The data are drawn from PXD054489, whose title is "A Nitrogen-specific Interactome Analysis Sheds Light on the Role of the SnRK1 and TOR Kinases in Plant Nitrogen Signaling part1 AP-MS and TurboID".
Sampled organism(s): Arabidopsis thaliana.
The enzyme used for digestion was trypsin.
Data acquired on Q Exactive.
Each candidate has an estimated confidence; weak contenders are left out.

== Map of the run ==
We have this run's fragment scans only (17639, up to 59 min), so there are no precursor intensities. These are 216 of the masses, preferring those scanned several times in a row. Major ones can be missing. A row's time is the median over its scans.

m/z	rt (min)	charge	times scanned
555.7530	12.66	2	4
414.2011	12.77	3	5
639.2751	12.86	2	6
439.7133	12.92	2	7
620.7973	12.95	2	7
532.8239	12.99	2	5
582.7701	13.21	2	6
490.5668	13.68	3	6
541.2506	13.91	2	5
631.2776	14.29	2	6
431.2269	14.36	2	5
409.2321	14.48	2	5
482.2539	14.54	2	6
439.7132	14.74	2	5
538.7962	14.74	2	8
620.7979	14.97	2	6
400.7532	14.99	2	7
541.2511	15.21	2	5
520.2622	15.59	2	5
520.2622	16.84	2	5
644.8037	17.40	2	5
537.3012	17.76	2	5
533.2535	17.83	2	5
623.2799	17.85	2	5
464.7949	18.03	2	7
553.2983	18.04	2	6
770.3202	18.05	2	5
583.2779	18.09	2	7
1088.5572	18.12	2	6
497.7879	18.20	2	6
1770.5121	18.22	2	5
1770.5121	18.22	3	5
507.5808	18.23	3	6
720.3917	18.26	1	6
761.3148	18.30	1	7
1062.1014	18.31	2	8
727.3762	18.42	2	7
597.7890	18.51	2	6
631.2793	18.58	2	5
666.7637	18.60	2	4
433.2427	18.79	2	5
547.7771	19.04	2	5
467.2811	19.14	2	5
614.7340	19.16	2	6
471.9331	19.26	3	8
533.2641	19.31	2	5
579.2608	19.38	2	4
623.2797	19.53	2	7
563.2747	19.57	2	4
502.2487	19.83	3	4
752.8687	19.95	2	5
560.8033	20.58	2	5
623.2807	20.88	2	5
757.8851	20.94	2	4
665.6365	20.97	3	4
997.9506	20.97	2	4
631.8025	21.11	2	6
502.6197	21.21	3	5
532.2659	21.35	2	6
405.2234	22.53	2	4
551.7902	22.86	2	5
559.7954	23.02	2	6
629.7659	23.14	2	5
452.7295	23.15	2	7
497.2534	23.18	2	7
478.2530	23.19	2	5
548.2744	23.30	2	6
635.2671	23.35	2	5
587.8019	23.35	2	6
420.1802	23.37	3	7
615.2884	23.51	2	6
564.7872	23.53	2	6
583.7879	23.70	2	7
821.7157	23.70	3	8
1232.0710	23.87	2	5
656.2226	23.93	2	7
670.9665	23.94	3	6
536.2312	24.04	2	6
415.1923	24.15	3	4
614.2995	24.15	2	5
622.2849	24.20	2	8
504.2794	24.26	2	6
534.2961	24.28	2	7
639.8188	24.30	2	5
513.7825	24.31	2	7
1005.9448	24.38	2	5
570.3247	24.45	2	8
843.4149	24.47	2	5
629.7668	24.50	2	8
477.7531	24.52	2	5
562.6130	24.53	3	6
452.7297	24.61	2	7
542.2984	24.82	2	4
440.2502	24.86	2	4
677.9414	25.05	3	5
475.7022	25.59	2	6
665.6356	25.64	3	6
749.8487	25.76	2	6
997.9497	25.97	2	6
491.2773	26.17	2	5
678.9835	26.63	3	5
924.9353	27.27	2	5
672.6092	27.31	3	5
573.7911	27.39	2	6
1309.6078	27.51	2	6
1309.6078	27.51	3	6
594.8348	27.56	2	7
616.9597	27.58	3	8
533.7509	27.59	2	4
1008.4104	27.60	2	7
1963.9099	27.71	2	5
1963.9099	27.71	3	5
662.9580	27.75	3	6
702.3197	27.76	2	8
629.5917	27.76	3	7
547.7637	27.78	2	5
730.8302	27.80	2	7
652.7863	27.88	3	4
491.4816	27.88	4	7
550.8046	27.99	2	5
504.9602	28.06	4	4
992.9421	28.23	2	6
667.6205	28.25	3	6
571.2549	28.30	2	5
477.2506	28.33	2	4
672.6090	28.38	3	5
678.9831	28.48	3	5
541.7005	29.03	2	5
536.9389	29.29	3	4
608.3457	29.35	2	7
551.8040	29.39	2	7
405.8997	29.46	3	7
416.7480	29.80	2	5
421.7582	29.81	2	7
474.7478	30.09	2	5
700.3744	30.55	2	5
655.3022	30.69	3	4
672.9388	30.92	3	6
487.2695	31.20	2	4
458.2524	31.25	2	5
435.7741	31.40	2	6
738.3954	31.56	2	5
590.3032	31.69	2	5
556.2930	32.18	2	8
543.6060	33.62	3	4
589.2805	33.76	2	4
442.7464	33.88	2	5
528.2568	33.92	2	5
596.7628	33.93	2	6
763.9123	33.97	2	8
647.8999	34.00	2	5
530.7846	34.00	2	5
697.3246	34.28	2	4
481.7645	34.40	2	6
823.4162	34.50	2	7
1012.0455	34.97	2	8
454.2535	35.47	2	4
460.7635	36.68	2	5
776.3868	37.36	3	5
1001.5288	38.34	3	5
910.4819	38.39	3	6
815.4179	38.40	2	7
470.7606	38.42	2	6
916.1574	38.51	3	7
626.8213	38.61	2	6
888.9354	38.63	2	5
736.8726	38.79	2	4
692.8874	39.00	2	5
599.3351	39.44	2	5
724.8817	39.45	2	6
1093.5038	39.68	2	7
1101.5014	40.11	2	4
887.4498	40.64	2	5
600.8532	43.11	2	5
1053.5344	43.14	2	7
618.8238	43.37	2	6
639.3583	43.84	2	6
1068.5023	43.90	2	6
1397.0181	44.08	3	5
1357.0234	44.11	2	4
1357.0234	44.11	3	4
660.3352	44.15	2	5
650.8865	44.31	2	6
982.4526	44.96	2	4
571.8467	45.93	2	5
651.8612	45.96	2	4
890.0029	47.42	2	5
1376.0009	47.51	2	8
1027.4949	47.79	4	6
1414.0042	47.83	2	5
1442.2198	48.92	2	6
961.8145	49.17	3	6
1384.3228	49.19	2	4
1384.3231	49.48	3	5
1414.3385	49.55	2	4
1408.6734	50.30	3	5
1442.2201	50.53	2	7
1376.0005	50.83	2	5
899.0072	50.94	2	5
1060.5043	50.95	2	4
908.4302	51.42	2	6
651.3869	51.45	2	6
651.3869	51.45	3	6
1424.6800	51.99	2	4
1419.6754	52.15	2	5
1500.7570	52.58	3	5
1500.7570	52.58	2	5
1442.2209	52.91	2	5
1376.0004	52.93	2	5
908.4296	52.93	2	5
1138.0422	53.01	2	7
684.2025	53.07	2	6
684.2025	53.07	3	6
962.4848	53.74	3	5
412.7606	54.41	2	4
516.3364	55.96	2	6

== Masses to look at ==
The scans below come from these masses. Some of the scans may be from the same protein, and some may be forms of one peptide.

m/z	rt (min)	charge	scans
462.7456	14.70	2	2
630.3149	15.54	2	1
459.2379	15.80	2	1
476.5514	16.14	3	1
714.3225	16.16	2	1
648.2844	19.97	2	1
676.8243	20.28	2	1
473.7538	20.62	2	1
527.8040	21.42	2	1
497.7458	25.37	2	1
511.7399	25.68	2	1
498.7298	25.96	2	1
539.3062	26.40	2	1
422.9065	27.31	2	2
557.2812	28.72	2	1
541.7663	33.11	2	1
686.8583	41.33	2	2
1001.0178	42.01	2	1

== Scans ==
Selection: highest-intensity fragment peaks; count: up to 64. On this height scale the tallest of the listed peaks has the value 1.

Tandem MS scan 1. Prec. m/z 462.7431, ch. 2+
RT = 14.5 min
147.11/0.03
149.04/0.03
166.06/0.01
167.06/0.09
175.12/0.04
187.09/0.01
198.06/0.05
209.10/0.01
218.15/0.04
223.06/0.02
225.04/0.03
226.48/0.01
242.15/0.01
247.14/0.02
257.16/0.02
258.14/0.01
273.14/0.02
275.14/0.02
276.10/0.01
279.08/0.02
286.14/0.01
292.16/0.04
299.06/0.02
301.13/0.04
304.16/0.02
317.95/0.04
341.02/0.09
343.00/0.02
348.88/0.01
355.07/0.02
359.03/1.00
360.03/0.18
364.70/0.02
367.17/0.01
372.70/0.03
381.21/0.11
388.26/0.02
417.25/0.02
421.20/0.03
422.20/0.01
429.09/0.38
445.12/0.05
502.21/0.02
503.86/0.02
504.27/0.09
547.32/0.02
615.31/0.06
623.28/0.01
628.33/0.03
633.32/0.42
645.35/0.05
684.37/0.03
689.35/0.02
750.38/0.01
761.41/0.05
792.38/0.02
Best match: YKESLER
How sure: 0.99
Alternatives: nothing close
Protein: Heat shock 70 kDa protein 15 (HSP70-15, F4HQD4) (or a close relative)
Labelled peaks: y1 (175.12); b2-NH3 (275.14); b2 (292.16); y2 (304.16); b6-NH3 2+ (367.17); y6-NH3 2+ (372.70); y6 2+ (381.21); y3 (417.25); b3 (421.20); y4 (504.27); y5-H2O (615.31); y5 (633.32); b6 (750.38); y6 (761.41)

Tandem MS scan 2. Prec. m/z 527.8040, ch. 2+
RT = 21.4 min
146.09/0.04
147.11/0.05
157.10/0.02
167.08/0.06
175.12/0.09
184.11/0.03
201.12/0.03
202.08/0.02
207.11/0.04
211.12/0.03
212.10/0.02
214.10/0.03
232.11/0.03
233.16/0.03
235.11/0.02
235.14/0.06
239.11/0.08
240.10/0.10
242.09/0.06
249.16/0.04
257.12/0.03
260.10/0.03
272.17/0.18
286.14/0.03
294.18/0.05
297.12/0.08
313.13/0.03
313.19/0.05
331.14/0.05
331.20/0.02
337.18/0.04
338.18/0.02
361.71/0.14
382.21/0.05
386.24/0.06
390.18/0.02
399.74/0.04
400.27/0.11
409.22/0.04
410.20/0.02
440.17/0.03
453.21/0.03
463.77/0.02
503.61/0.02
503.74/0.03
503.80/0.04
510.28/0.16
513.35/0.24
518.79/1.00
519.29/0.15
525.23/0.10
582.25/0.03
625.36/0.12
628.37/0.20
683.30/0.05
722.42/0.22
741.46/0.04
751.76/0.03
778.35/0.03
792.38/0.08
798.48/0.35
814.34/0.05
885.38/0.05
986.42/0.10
Best match: QQGLDIKPR
How sure: 0.99
Alternatives: nothing close
Protein: Sucrose synthase 1 (SUS1, P49040) (or a close relative)
Labelled peaks: y1 (175.12); b2-H2O (239.11); b2-NH3 (240.10); b2 (257.12); y2 (272.17); internal GLD (286.14); b3-NH3 (297.12); y7 2+ (399.74); y3 (400.27); b4-H2O (409.22); b4-NH3 (410.20); y8 2+ (463.77); y4 (513.35); prec-H2O 2+ (518.79); prec-NH3 2+ (519.29); b5-NH3 (525.23); y5 (628.37); y6 (741.46); y7 (798.48)

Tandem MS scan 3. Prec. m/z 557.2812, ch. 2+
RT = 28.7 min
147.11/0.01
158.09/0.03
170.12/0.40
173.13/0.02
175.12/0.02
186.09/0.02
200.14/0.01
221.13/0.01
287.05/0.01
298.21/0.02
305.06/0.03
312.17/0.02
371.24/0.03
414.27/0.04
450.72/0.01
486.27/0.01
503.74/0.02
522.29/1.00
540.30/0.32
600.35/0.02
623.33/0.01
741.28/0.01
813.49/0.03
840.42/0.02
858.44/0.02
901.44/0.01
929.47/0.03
Best match: no reliable match

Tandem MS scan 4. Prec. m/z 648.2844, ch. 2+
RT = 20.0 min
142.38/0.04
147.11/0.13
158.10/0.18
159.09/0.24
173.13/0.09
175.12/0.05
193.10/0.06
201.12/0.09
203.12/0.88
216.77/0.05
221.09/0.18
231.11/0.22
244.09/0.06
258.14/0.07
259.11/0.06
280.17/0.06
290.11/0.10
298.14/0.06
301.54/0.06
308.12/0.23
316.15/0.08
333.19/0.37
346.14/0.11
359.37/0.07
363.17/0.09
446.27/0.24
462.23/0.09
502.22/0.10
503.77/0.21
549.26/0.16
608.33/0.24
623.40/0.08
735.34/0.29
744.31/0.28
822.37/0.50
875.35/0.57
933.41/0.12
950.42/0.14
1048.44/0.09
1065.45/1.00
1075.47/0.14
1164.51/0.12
Best match: MVDQSWSNSNK
How sure: 0.90
Alternatives: nothing close
Protein: Polyadenylate-binding protein-interacting protein 3 (CID3, Q8L793)
Labelled peaks: y1 (147.11); imm(W) (159.09); a2 (203.12); b2 (231.11); internal DQ (244.09); b3 (346.14); y4 (462.23); y5 (549.26); y6 (735.34); y7 (822.37); y8-NH3 (933.41); y8 (950.42); y9-NH3 (1048.44); y9 (1065.45); y10 (1164.51)

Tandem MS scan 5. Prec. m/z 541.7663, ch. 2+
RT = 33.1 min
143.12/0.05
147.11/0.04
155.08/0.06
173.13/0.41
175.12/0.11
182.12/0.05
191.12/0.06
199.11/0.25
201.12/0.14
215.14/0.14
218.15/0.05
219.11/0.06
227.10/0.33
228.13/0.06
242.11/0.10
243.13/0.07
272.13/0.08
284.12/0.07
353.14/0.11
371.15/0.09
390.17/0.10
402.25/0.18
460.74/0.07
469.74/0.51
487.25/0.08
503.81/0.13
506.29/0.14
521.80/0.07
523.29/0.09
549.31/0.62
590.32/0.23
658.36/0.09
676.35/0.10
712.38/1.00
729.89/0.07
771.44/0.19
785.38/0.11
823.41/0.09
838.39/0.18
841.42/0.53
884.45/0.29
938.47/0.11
Best match: SGPEYFLNR
How sure: 0.99
Alternatives: nothing close
Protein: 2-(3-amino-3-carboxypropyl)histidine synthase subunit 2 (AXX17_At3g54040, A0A178VG74)
Labelled peaks: internal GP (155.08); y1 (175.12); internal PE-CO (199.11); internal PE (227.10); internal LN (228.13); b3 (242.11); y2-NH3 (272.13); internal GPE (284.12); b4-H2O (353.14); b4 (371.15); internal PEY (390.17); y3 (402.25); y7-H2O 2+ (460.74); y7 2+ (469.74); y4 (549.31); y5 (712.38); y6-H2O (823.41); y6 (841.42); y7 (938.47)

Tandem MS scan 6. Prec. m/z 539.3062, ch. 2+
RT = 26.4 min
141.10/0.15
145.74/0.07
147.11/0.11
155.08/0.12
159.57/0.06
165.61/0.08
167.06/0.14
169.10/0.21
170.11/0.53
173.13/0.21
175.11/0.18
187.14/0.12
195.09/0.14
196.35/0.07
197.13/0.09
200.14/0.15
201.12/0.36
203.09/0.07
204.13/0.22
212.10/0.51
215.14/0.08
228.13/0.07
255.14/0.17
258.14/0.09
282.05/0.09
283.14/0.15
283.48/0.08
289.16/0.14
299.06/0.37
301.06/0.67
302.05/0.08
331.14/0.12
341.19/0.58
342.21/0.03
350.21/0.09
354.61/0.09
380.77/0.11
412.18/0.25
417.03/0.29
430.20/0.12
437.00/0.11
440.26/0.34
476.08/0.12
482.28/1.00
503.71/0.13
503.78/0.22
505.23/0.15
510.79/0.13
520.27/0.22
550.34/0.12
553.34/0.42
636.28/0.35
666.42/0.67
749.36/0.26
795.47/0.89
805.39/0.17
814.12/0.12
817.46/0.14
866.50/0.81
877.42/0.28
Best match: GGPAEIIVHGK
How sure: 0.99
Alternatives: nothing close
Protein: Sucrose synthase 1 (SUS1, P49040) (or a close relative)
Labelled peaks: internal PA-CO (141.10); y1 (147.11); internal GP (155.08); internal PA (169.10); internal HG (195.09); y2 (204.13); b3 (212.10); a4 (255.14); b4 (283.14); y3 (341.19); internal IVH (350.21); b5 (412.18); y4 (440.26); y9 2+ (482.28); y10 2+ (510.79); y5 (553.34); y6 (666.42); y7 (795.47); y8 (866.50)
Likely also present: AMQLMTDNR [z=2] - b2 (203.09); y2 (289.16); b3 (331.14); y4 (505.23); y5 (636.28); y6 (749.36); y7 (877.42)

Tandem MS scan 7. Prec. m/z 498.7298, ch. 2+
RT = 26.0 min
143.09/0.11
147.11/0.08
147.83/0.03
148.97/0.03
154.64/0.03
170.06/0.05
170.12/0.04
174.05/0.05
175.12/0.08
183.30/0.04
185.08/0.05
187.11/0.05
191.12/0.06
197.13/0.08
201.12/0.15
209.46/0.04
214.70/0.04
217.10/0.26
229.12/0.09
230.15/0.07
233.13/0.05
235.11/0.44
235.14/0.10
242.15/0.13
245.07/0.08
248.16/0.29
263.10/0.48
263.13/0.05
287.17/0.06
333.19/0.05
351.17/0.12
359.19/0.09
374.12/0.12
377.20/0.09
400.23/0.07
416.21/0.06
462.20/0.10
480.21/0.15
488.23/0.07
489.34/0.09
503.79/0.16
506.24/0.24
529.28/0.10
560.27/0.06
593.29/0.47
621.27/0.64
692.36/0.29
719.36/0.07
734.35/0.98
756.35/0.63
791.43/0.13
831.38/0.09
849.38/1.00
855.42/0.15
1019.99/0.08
Best match: FDIDEETK
How sure: 0.99
Alternatives: nothing close
Protein: Polyadenylate-binding protein-interacting protein 3 (CID3, Q8L793)
Labelled peaks: y1 (147.11); internal DI-CO (201.12); internal DI (229.12); y2-H2O (230.15); a2 (235.11); internal DE (245.07); y2 (248.16); b2 (263.10); y3-H2O (359.19); internal DEE (374.12); y3 (377.20); y4-H2O (488.23); y4 (506.24); y5 (621.27); y6 (734.35); y7-H2O (831.38); y7 (849.38)
Likely also present: AAVYLEM[Oxidation]GK [z=2] - b3 (242.15); y3 (351.17); y4 (480.21); y5 (593.29); y6 (756.35); y7 (855.42)

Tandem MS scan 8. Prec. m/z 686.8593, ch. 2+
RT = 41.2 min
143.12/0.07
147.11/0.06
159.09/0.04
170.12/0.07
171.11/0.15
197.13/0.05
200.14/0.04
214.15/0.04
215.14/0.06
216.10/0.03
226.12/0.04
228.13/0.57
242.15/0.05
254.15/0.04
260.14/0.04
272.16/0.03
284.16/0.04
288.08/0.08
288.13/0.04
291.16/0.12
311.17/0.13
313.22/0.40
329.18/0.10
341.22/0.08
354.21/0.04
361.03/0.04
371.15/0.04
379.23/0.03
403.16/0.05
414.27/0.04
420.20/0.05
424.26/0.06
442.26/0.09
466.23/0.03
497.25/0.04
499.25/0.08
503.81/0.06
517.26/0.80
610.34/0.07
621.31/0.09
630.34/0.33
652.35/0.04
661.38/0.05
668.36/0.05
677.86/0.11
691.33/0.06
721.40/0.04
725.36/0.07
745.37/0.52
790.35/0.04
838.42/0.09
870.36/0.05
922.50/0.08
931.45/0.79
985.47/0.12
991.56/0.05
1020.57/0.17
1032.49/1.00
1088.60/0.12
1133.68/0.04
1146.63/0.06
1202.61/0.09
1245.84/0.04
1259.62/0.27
Best match: LGGLTWDLPEGSK
How sure: 0.99
Alternatives: nothing close
Protein: 2-(3-amino-3-carboxypropyl)histidine synthase subunit 2 (AXX17_At3g54040, A0A178VG74)
Labelled peaks: a2 (143.12); y1 (147.11); imm(W) (159.09); b2 (171.11); internal LT-H2O (197.13); a3 (200.14); internal LT (215.14); b3 (228.13); internal GLT-H2O (254.15); internal TW-CO (260.14); internal GLT (272.16); internal TW (288.13); y3 (291.16); a4 (313.22); internal GGLT (329.18); b4 (341.22); internal PEGS (371.15); internal TWD (403.16); a5 (414.27); y4 (420.20); b5-H2O (424.26); b5 (442.26); y8 2+ (466.23); y5-H2O (499.25); y5 (517.26); b6-H2O (610.34); y12-H2O 2+ (621.31); y6 (630.34); prec-H2O 2+ (677.86); b7-H2O (725.36); y7 (745.37); y8 (931.45); y9 (1032.49); y11 (1202.61); y12 (1259.62)

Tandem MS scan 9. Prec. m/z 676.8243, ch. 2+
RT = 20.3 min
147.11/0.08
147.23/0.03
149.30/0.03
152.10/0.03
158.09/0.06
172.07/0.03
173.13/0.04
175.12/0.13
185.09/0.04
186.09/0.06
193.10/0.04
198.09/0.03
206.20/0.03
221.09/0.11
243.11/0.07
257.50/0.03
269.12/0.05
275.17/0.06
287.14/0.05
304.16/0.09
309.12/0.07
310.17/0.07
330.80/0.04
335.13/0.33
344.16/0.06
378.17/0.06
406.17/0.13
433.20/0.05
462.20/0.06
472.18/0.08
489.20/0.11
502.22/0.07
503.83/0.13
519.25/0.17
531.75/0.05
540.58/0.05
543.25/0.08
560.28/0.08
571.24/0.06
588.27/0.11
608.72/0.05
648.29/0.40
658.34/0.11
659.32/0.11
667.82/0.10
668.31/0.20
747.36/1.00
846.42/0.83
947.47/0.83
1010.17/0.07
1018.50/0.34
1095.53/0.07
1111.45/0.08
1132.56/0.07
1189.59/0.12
Best match: YGNATVVENTER
How sure: 0.99
Alternatives: nothing close
Protein: Aha1 domain-containing protein (MEC18.18, Q9LHL7)
Labelled peaks: y1-NH3 (158.09); y1 (175.12); internal NA (186.09); a2 (193.10); b2 (221.09); internal GNA (243.11); y2-NH3 (287.14); y2 (304.16); b3 (335.13); internal GNAT (344.16); a4 (378.17); b4 (406.17); b5-H2O (489.20); y4-NH3 (502.22); y4 (519.25); b6-H2O (588.27); y5 (648.29); prec-H2O 2+ (667.82); prec-NH3 2+ (668.31); y6 (747.36); y7 (846.42); y8 (947.47); y9 (1018.50); y10 (1132.56); y11 (1189.59)

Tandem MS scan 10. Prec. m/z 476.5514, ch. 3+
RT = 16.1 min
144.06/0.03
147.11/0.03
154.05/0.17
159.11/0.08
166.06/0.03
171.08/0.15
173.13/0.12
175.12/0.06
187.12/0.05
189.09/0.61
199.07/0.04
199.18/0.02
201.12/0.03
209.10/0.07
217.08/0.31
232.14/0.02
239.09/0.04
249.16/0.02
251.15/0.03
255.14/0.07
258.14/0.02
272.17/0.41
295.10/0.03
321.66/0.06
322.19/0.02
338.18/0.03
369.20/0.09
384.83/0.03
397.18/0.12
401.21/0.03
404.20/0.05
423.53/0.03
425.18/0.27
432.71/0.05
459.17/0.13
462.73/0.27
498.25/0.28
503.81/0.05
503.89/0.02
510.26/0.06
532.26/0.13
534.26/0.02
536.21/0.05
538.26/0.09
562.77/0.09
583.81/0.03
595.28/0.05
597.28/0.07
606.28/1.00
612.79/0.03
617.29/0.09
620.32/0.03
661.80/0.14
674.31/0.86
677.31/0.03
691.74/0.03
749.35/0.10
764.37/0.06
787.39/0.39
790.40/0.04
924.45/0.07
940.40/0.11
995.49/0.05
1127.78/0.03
Best match: SESEAHIGSEEPR
How sure: 0.99
Alternatives: nothing close
Protein: 2-(3-amino-3-carboxypropyl)histidine synthase subunit 2 (AXX17_At3g54040, A0A178VG74)
Labelled peaks: y1 (175.12); a2 (189.09); b2-H2O (199.07); internal AH (209.10); b2 (217.08); internal HI (251.15); y2-NH3 (255.14); internal IGS (258.14); y2 (272.17); internal AHI (322.19); y3 (401.21); internal SEAH (425.18); y8 2+ (462.73); y9 2+ (498.25); y10 2+ (562.77); y11-H2O 2+ (597.28); y11 2+ (606.28); y5 (617.29); y12-H2O 2+ (661.80); y6 (674.31); y7 (787.39); y8 (924.45); y9 (995.49)

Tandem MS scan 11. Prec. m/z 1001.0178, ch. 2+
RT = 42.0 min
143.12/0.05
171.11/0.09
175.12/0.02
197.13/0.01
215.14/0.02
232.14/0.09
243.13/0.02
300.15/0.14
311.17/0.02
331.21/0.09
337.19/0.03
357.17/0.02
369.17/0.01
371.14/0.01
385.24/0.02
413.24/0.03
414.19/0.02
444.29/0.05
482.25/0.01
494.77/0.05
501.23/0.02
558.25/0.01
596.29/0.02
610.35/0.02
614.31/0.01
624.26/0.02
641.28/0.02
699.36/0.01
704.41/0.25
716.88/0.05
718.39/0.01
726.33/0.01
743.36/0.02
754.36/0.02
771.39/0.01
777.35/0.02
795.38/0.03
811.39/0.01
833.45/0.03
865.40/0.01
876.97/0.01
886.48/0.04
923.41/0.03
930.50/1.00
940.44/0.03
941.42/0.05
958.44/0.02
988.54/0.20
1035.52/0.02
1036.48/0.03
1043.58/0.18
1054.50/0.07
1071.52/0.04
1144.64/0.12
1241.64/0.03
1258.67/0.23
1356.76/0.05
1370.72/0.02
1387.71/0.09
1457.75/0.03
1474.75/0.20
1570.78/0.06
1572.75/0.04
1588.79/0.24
Best match: GLEINSENTLPEPYIVGR
How sure: 0.99
Alternatives: nothing close
Protein: 2-(3-amino-3-carboxypropyl)histidine synthase subunit 2 (AXX17_At3g54040, A0A178VG74)
Labelled peaks: a2 (143.12); b2 (171.11); y1 (175.12); internal TL-H2O (197.13); internal TL (215.14); y2 (232.14); internal LE (243.13); b3 (300.15); y3 (331.21); internal EIN (357.17); a4 (385.24); b4 (413.24); y4 (444.29); b6 (614.31); internal PEPYIV (699.36); y6 (704.41); b7-NH3 (726.33); b7 (743.36); y7 (833.45); y8 (930.50); b9-H2O (940.44); b9-NH3 (941.42); b9 (958.44); y9 (1043.58); b10-NH3 (1054.50); b10 (1071.52); y10 (1144.64); y11-NH3 (1241.64); y11 (1258.67); y12 (1387.71); y13 (1474.75); y14-H2O (1570.78); y14 (1588.79)

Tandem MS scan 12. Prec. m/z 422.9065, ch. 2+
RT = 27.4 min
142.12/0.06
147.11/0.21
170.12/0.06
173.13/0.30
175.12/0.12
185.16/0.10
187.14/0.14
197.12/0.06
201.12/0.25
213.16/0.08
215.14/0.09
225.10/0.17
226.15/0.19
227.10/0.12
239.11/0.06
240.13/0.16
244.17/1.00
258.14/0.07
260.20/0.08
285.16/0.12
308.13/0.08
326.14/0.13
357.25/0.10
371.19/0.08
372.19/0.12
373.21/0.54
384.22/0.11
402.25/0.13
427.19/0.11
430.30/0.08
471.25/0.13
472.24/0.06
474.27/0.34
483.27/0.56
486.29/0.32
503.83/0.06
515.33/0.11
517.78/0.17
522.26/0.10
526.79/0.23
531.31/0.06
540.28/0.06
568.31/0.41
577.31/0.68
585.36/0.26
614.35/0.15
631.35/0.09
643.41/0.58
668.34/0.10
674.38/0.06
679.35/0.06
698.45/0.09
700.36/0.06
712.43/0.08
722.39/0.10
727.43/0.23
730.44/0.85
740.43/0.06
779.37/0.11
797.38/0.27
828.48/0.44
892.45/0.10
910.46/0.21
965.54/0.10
Best match: no confident match
Some peaks fit a peptide that may have been co-isolated: ITSHTLQELPK [z=3] - y1 (147.11); b2 (215.14); y2 (244.17); y3 (357.25); y4 (486.29); b5 (540.28); y5 (614.35); y6 (727.43); y7 (828.48); b8 (910.46); y8 (965.54)

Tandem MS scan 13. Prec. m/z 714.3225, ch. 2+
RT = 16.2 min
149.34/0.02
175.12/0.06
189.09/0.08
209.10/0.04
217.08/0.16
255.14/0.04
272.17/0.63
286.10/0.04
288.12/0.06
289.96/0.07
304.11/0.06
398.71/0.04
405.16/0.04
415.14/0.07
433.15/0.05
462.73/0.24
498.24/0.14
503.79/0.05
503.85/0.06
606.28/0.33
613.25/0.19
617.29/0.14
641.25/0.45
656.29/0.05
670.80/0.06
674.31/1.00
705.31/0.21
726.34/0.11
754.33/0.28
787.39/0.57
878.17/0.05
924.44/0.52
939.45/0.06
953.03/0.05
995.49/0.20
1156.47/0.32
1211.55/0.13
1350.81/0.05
Same neutral mass as scan 10, at another charge and at about the same time. The peaks in common include that scan's y5, y6, y7, y8, y8 2+, y9, y9 2+ and y11 2+.
Best match: SESEAHIGSEEPR
How sure: 0.99
Alternatives: nothing close
Protein: 2-(3-amino-3-carboxypropyl)histidine synthase subunit 2 (AXX17_At3g54040, A0A178VG74)
Labelled peaks: y1 (175.12); a2 (189.09); internal AH (209.10); b2 (217.08); y2-NH3 (255.14); y2 (272.17); b3-H2O (286.10); internal SEA (288.12); b3 (304.11); b4-H2O (415.14); b4 (433.15); y8 2+ (462.73); y9 2+ (498.24); y11 2+ (606.28); a6 (613.25); y5 (617.29); b6 (641.25); y6-H2O (656.29); y12 2+ (670.80); y6 (674.31); prec-H2O 2+ (705.31); a7 (726.34); b7 (754.33); y7 (787.39); y8 (924.44); y9 (995.49); b11 (1156.47); y11 (1211.55)

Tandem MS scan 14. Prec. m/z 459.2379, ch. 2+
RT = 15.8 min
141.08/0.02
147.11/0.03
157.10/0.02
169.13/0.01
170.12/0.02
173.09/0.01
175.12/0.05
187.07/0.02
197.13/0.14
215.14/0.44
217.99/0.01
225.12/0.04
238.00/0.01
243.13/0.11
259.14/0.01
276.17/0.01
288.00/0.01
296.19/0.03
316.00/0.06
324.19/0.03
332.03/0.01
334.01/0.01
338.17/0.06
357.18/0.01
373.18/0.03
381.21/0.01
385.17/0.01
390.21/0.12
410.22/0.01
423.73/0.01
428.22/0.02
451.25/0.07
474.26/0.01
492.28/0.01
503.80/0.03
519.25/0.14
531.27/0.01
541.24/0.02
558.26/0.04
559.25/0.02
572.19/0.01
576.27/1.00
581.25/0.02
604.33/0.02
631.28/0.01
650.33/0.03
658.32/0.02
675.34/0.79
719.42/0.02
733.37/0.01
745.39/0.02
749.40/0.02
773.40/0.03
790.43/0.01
Best match: EIVGENTR
How sure: 0.99
Alternatives: nothing close
Protein: Polyadenylate-binding protein-interacting protein 3 (CID3, Q8L793)
Labelled peaks: internal VG (157.10); y1 (175.12); internal GE (187.07); a2 (215.14); b2-H2O (225.12); b2 (243.13); y2-NH3 (259.14); y2 (276.17); b3-H2O (324.19); y6 2+ (338.17); y3-NH3 (373.18); b4-H2O (381.21); y3 (390.21); y4 (519.25); y5-H2O (558.26); y5-NH3 (559.25); y5 (576.27); y6 (675.34)

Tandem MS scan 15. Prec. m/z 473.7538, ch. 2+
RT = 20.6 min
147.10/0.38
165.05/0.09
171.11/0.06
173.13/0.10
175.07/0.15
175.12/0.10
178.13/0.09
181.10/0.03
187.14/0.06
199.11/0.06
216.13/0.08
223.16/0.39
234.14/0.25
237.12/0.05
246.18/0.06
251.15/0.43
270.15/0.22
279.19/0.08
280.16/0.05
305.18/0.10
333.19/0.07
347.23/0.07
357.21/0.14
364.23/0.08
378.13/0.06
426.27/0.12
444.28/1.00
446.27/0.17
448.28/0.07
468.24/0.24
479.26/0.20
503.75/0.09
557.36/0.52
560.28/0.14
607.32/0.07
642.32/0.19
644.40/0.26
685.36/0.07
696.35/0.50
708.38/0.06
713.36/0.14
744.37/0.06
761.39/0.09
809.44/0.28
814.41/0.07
Best match: HLIDYASK
How sure: 0.99
Alternatives: nothing close
Protein: 2-(3-amino-3-carboxypropyl)histidine synthase subunit 2 (AXX17_At3g54040, A0A178VG74)
Labelled peaks: y2-H2O (216.13); a2 (223.16); y2 (234.14); b2 (251.15); y3 (305.18); b3 (364.23); y4 (468.24); b4 (479.26); b5 (642.32); y6 (696.35); b6 (713.36); y7 (809.44)

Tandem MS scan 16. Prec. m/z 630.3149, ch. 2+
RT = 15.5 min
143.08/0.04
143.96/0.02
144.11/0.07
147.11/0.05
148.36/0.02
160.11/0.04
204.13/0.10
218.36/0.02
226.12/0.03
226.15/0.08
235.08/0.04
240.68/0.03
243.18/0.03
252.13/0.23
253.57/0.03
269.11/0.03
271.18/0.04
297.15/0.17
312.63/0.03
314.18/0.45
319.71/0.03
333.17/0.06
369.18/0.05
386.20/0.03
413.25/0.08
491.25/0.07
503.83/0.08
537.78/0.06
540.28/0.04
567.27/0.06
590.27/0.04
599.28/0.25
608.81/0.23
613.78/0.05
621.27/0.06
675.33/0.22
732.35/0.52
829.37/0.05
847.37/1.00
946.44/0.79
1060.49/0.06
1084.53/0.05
Best match: KANVDEEEIGR
How sure: 0.90
Alternatives: nothing close
Protein: RING-type domain-containing protein (At1g74870, A0A654EP33)
Labelled peaks: b3-NH3 (297.15); b3 (314.18); b4 (413.25); y6 (732.35); y7 (847.37); y8 (946.44); y9 (1060.49)

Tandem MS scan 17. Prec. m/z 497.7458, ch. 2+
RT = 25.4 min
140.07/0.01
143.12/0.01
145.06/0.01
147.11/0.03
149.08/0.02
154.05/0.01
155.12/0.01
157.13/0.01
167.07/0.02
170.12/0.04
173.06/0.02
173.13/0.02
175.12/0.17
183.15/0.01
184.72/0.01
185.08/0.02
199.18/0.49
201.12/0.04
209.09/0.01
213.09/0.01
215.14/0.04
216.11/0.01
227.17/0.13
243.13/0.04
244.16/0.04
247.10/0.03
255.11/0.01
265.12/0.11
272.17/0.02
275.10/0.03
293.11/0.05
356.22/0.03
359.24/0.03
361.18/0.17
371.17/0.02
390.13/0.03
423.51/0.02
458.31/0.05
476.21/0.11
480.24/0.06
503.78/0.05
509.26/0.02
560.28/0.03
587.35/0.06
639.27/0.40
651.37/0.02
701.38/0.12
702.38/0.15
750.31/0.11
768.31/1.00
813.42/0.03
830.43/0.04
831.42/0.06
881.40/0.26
Best match: LLEYDADR
How sure: 0.99
Alternatives: nothing close
Protein: H/ACA ribonucleoprotein complex subunit 4 (CBF5, Q9LD90)
Labelled peaks: y1 (175.12); a2 (199.18); internal LE-CO (215.14); b2 (227.17); internal LE (243.13); internal EY-CO (265.12); internal EY-H2O (275.10); internal EY (293.11); b3 (356.22); y3 (361.18); y4 (476.21); y5 (639.27); y6-H2O (750.31); y6 (768.31); y7 (881.40)

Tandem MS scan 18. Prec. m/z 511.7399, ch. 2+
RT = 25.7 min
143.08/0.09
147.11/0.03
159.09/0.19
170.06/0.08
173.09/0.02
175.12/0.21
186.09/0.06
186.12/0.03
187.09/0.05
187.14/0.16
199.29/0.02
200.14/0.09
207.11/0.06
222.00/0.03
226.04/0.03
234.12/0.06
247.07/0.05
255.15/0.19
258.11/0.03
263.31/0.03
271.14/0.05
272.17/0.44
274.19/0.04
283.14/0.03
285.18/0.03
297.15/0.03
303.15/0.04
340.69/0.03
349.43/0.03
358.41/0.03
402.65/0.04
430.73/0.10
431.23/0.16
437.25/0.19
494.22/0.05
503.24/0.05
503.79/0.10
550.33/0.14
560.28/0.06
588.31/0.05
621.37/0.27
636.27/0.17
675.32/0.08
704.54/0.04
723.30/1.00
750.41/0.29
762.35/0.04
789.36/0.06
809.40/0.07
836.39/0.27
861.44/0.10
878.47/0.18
Best match: WISSQMDR
How sure: 0.95
Alternatives: nothing close
Protein: Sucrose synthase 1 (SUS1, P49040)
Labelled peaks: a1 (159.09); y1 (175.12); internal MD (247.07); a2 (272.17); prec-NH3 2+ (503.24); y5 (636.27); y6 (723.30); y7 (836.39)
Likely also present: AAQEALYVR [z=2] - b2 (143.08); b3 (271.14); y2 (274.19); y4 (550.33); y5 (621.37); y6 (750.41); y7 (878.47)

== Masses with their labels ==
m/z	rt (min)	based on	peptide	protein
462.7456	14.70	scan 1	YKESLER	HSP70-15 (or a close relative)
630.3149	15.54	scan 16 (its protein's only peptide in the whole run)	KANVDEEEIGR	RING-type domain-containing protein (A0A654EP33) (rests on one peptide)
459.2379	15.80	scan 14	EIVGENTR	CID3
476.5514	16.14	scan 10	SESEAHIGSEEPR	2-(3-amino-3-carboxypropyl)histidine synthase subunit 2 (A0A178VG74)
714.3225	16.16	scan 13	SESEAHIGSEEPR	2-(3-amino-3-carboxypropyl)histidine synthase subunit 2 (A0A178VG74)
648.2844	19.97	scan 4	MVDQSWSNSNK	CID3
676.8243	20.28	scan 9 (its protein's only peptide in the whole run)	YGNATVVENTER	MEC18.18 (rests on one peptide)
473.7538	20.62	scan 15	HLIDYASK	2-(3-amino-3-carboxypropyl)histidine synthase subunit 2 (A0A178VG74)
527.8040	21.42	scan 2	QQGLDIKPR	SUS1 (or a close relative)
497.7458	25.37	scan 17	LLEYDADR	CBF5
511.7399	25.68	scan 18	WISSQMDR	SUS1
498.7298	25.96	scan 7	FDIDEETK	CID3
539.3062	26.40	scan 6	GGPAEIIVHGK	SUS1 (or a close relative)
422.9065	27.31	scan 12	unlabelled	-
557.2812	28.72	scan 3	unlabelled	-
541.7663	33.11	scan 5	SGPEYFLNR	2-(3-amino-3-carboxypropyl)histidine synthase subunit 2 (A0A178VG74)
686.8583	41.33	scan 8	LGGLTWDLPEGSK	2-(3-amino-3-carboxypropyl)histidine synthase subunit 2 (A0A178VG74)
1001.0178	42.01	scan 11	GLEINSENTLPEPYIVGR	2-(3-amino-3-carboxypropyl)histidine synthase subunit 2 (A0A178VG74)

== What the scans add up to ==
- Scans 2, 6 and 18: 3 peptides of Sucrose synthase 1 (SUS1, P49040). These scans cover residues 325-333, 644-651 and 697-707 of its 808 residues. 2 of the peptides could also come from a close relative.
- Scans 4, 7 and 14: 3 peptides of Polyadenylate-binding protein-interacting protein 3 (CID3, Q8L793). These scans cover residues 239-246, 262-269 and 337-347 of its 587 residues.
- Scans 5, 8, 10, 11, 13 and 15: 5 peptides of 2-(3-amino-3-carboxypropyl)histidine synthase subunit 2 (AXX17_At3g54040, A0A178VG74). These scans cover residues 118-125, 201-213, 383-395, 452-460 and 464-481 of its 491 residues.